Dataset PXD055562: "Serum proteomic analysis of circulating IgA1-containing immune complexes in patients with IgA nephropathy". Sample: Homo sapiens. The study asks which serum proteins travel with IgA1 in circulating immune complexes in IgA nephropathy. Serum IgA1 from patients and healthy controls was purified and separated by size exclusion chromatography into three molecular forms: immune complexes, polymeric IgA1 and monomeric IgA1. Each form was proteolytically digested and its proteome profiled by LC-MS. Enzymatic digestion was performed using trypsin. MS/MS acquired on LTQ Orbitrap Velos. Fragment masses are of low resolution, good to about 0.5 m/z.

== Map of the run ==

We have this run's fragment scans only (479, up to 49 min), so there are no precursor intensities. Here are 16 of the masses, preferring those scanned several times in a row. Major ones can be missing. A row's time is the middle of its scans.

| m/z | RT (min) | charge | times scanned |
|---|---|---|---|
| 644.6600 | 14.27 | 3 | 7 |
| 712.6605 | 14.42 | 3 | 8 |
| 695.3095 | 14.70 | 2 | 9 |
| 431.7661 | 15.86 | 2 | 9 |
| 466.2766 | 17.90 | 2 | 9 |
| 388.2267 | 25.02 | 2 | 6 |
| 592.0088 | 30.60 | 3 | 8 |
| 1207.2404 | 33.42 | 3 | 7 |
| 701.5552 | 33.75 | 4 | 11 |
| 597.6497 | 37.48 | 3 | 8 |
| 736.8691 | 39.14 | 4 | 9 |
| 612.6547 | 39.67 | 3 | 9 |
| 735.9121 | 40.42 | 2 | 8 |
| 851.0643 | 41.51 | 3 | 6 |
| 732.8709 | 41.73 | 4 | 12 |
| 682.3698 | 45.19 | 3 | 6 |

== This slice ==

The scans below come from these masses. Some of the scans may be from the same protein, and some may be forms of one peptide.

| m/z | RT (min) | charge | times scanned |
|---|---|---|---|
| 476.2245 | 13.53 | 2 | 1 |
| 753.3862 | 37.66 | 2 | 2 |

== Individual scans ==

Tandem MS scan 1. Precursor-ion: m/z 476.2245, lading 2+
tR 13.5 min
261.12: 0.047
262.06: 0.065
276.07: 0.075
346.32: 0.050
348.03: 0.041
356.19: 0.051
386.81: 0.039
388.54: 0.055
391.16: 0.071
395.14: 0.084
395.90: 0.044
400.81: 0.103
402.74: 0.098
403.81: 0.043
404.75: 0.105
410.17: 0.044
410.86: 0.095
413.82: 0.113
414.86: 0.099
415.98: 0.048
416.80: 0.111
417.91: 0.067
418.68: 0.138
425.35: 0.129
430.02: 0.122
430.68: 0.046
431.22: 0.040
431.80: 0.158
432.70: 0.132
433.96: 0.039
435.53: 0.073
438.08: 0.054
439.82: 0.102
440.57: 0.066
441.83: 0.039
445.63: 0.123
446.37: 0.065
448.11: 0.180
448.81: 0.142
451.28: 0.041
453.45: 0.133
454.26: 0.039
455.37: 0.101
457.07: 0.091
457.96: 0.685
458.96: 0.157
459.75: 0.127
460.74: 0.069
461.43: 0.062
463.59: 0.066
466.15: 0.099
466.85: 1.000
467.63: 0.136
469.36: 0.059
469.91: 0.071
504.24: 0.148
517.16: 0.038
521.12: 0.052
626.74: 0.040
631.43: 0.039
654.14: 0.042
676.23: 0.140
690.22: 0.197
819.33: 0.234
Peptide: FKDLGEEN
Match confidence: 0.98
Peak labels: y2+ = 262.06; y4+ = 448.11; y6+ = 676.23; y7++ = 402.74; b2+ = 276.07; b4+ = 504.24; b6+ = 690.22; b7+ = 819.33; p-H2O++ = 466.85

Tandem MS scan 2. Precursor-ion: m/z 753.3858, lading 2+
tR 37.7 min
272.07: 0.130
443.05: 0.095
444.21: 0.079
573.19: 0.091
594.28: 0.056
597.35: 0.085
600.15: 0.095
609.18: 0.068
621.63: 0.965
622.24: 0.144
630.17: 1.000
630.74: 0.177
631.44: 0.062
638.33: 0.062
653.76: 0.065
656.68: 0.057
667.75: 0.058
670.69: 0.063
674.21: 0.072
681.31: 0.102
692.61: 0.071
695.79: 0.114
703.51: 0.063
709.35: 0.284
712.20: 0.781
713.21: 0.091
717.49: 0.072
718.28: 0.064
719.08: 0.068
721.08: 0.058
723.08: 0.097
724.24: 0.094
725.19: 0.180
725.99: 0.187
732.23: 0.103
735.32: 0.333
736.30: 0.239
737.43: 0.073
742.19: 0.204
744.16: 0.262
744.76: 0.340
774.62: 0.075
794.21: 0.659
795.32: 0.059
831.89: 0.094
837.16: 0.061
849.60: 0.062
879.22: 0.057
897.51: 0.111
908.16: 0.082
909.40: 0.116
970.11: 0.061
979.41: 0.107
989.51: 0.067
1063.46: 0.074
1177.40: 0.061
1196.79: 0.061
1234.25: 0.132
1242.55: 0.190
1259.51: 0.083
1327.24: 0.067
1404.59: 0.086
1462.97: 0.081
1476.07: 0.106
Peptide: FVPPRDGFFGNPR
Match confidence: 0.99
Peak labels: y2+ = 272.07; y4+ = 443.05; y7+ = 794.21; y8+ = 909.40; y11+ = 1259.51; y11++ = 630.17; b5+ = 597.35; b6+ = 712.20; b9+ = 1063.46; y11-NH3+ = 1242.55; y12-H2O++ = 670.69; p-H2O++ = 744.16; b6+ isotope = 713.21; y7+ isotope = 795.32

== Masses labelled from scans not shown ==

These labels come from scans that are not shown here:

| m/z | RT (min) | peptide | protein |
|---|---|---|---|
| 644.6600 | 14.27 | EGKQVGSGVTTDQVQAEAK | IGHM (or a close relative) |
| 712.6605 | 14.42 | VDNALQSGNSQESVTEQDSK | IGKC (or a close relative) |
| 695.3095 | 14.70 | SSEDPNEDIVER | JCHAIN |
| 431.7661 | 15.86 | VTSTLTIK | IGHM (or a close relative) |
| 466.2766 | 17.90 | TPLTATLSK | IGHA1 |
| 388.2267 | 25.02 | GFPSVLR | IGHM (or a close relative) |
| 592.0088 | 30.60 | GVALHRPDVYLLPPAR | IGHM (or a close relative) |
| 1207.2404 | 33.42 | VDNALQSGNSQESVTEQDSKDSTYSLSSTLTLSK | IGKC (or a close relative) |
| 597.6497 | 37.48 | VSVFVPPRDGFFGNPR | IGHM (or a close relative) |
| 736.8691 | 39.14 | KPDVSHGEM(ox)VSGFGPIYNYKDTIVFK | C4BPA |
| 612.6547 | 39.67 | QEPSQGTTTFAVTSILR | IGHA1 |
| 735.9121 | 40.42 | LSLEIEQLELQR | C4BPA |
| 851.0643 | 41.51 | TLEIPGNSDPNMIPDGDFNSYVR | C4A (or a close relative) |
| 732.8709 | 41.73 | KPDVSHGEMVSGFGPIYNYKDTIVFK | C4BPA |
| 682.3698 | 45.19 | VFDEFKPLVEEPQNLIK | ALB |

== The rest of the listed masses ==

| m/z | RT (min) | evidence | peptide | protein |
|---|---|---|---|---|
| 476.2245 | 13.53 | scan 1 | FKDLGEEN | ALB |
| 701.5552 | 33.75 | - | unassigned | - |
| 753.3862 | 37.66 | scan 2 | FVPPRDGFFGNPR | IGHM (or a close relative) |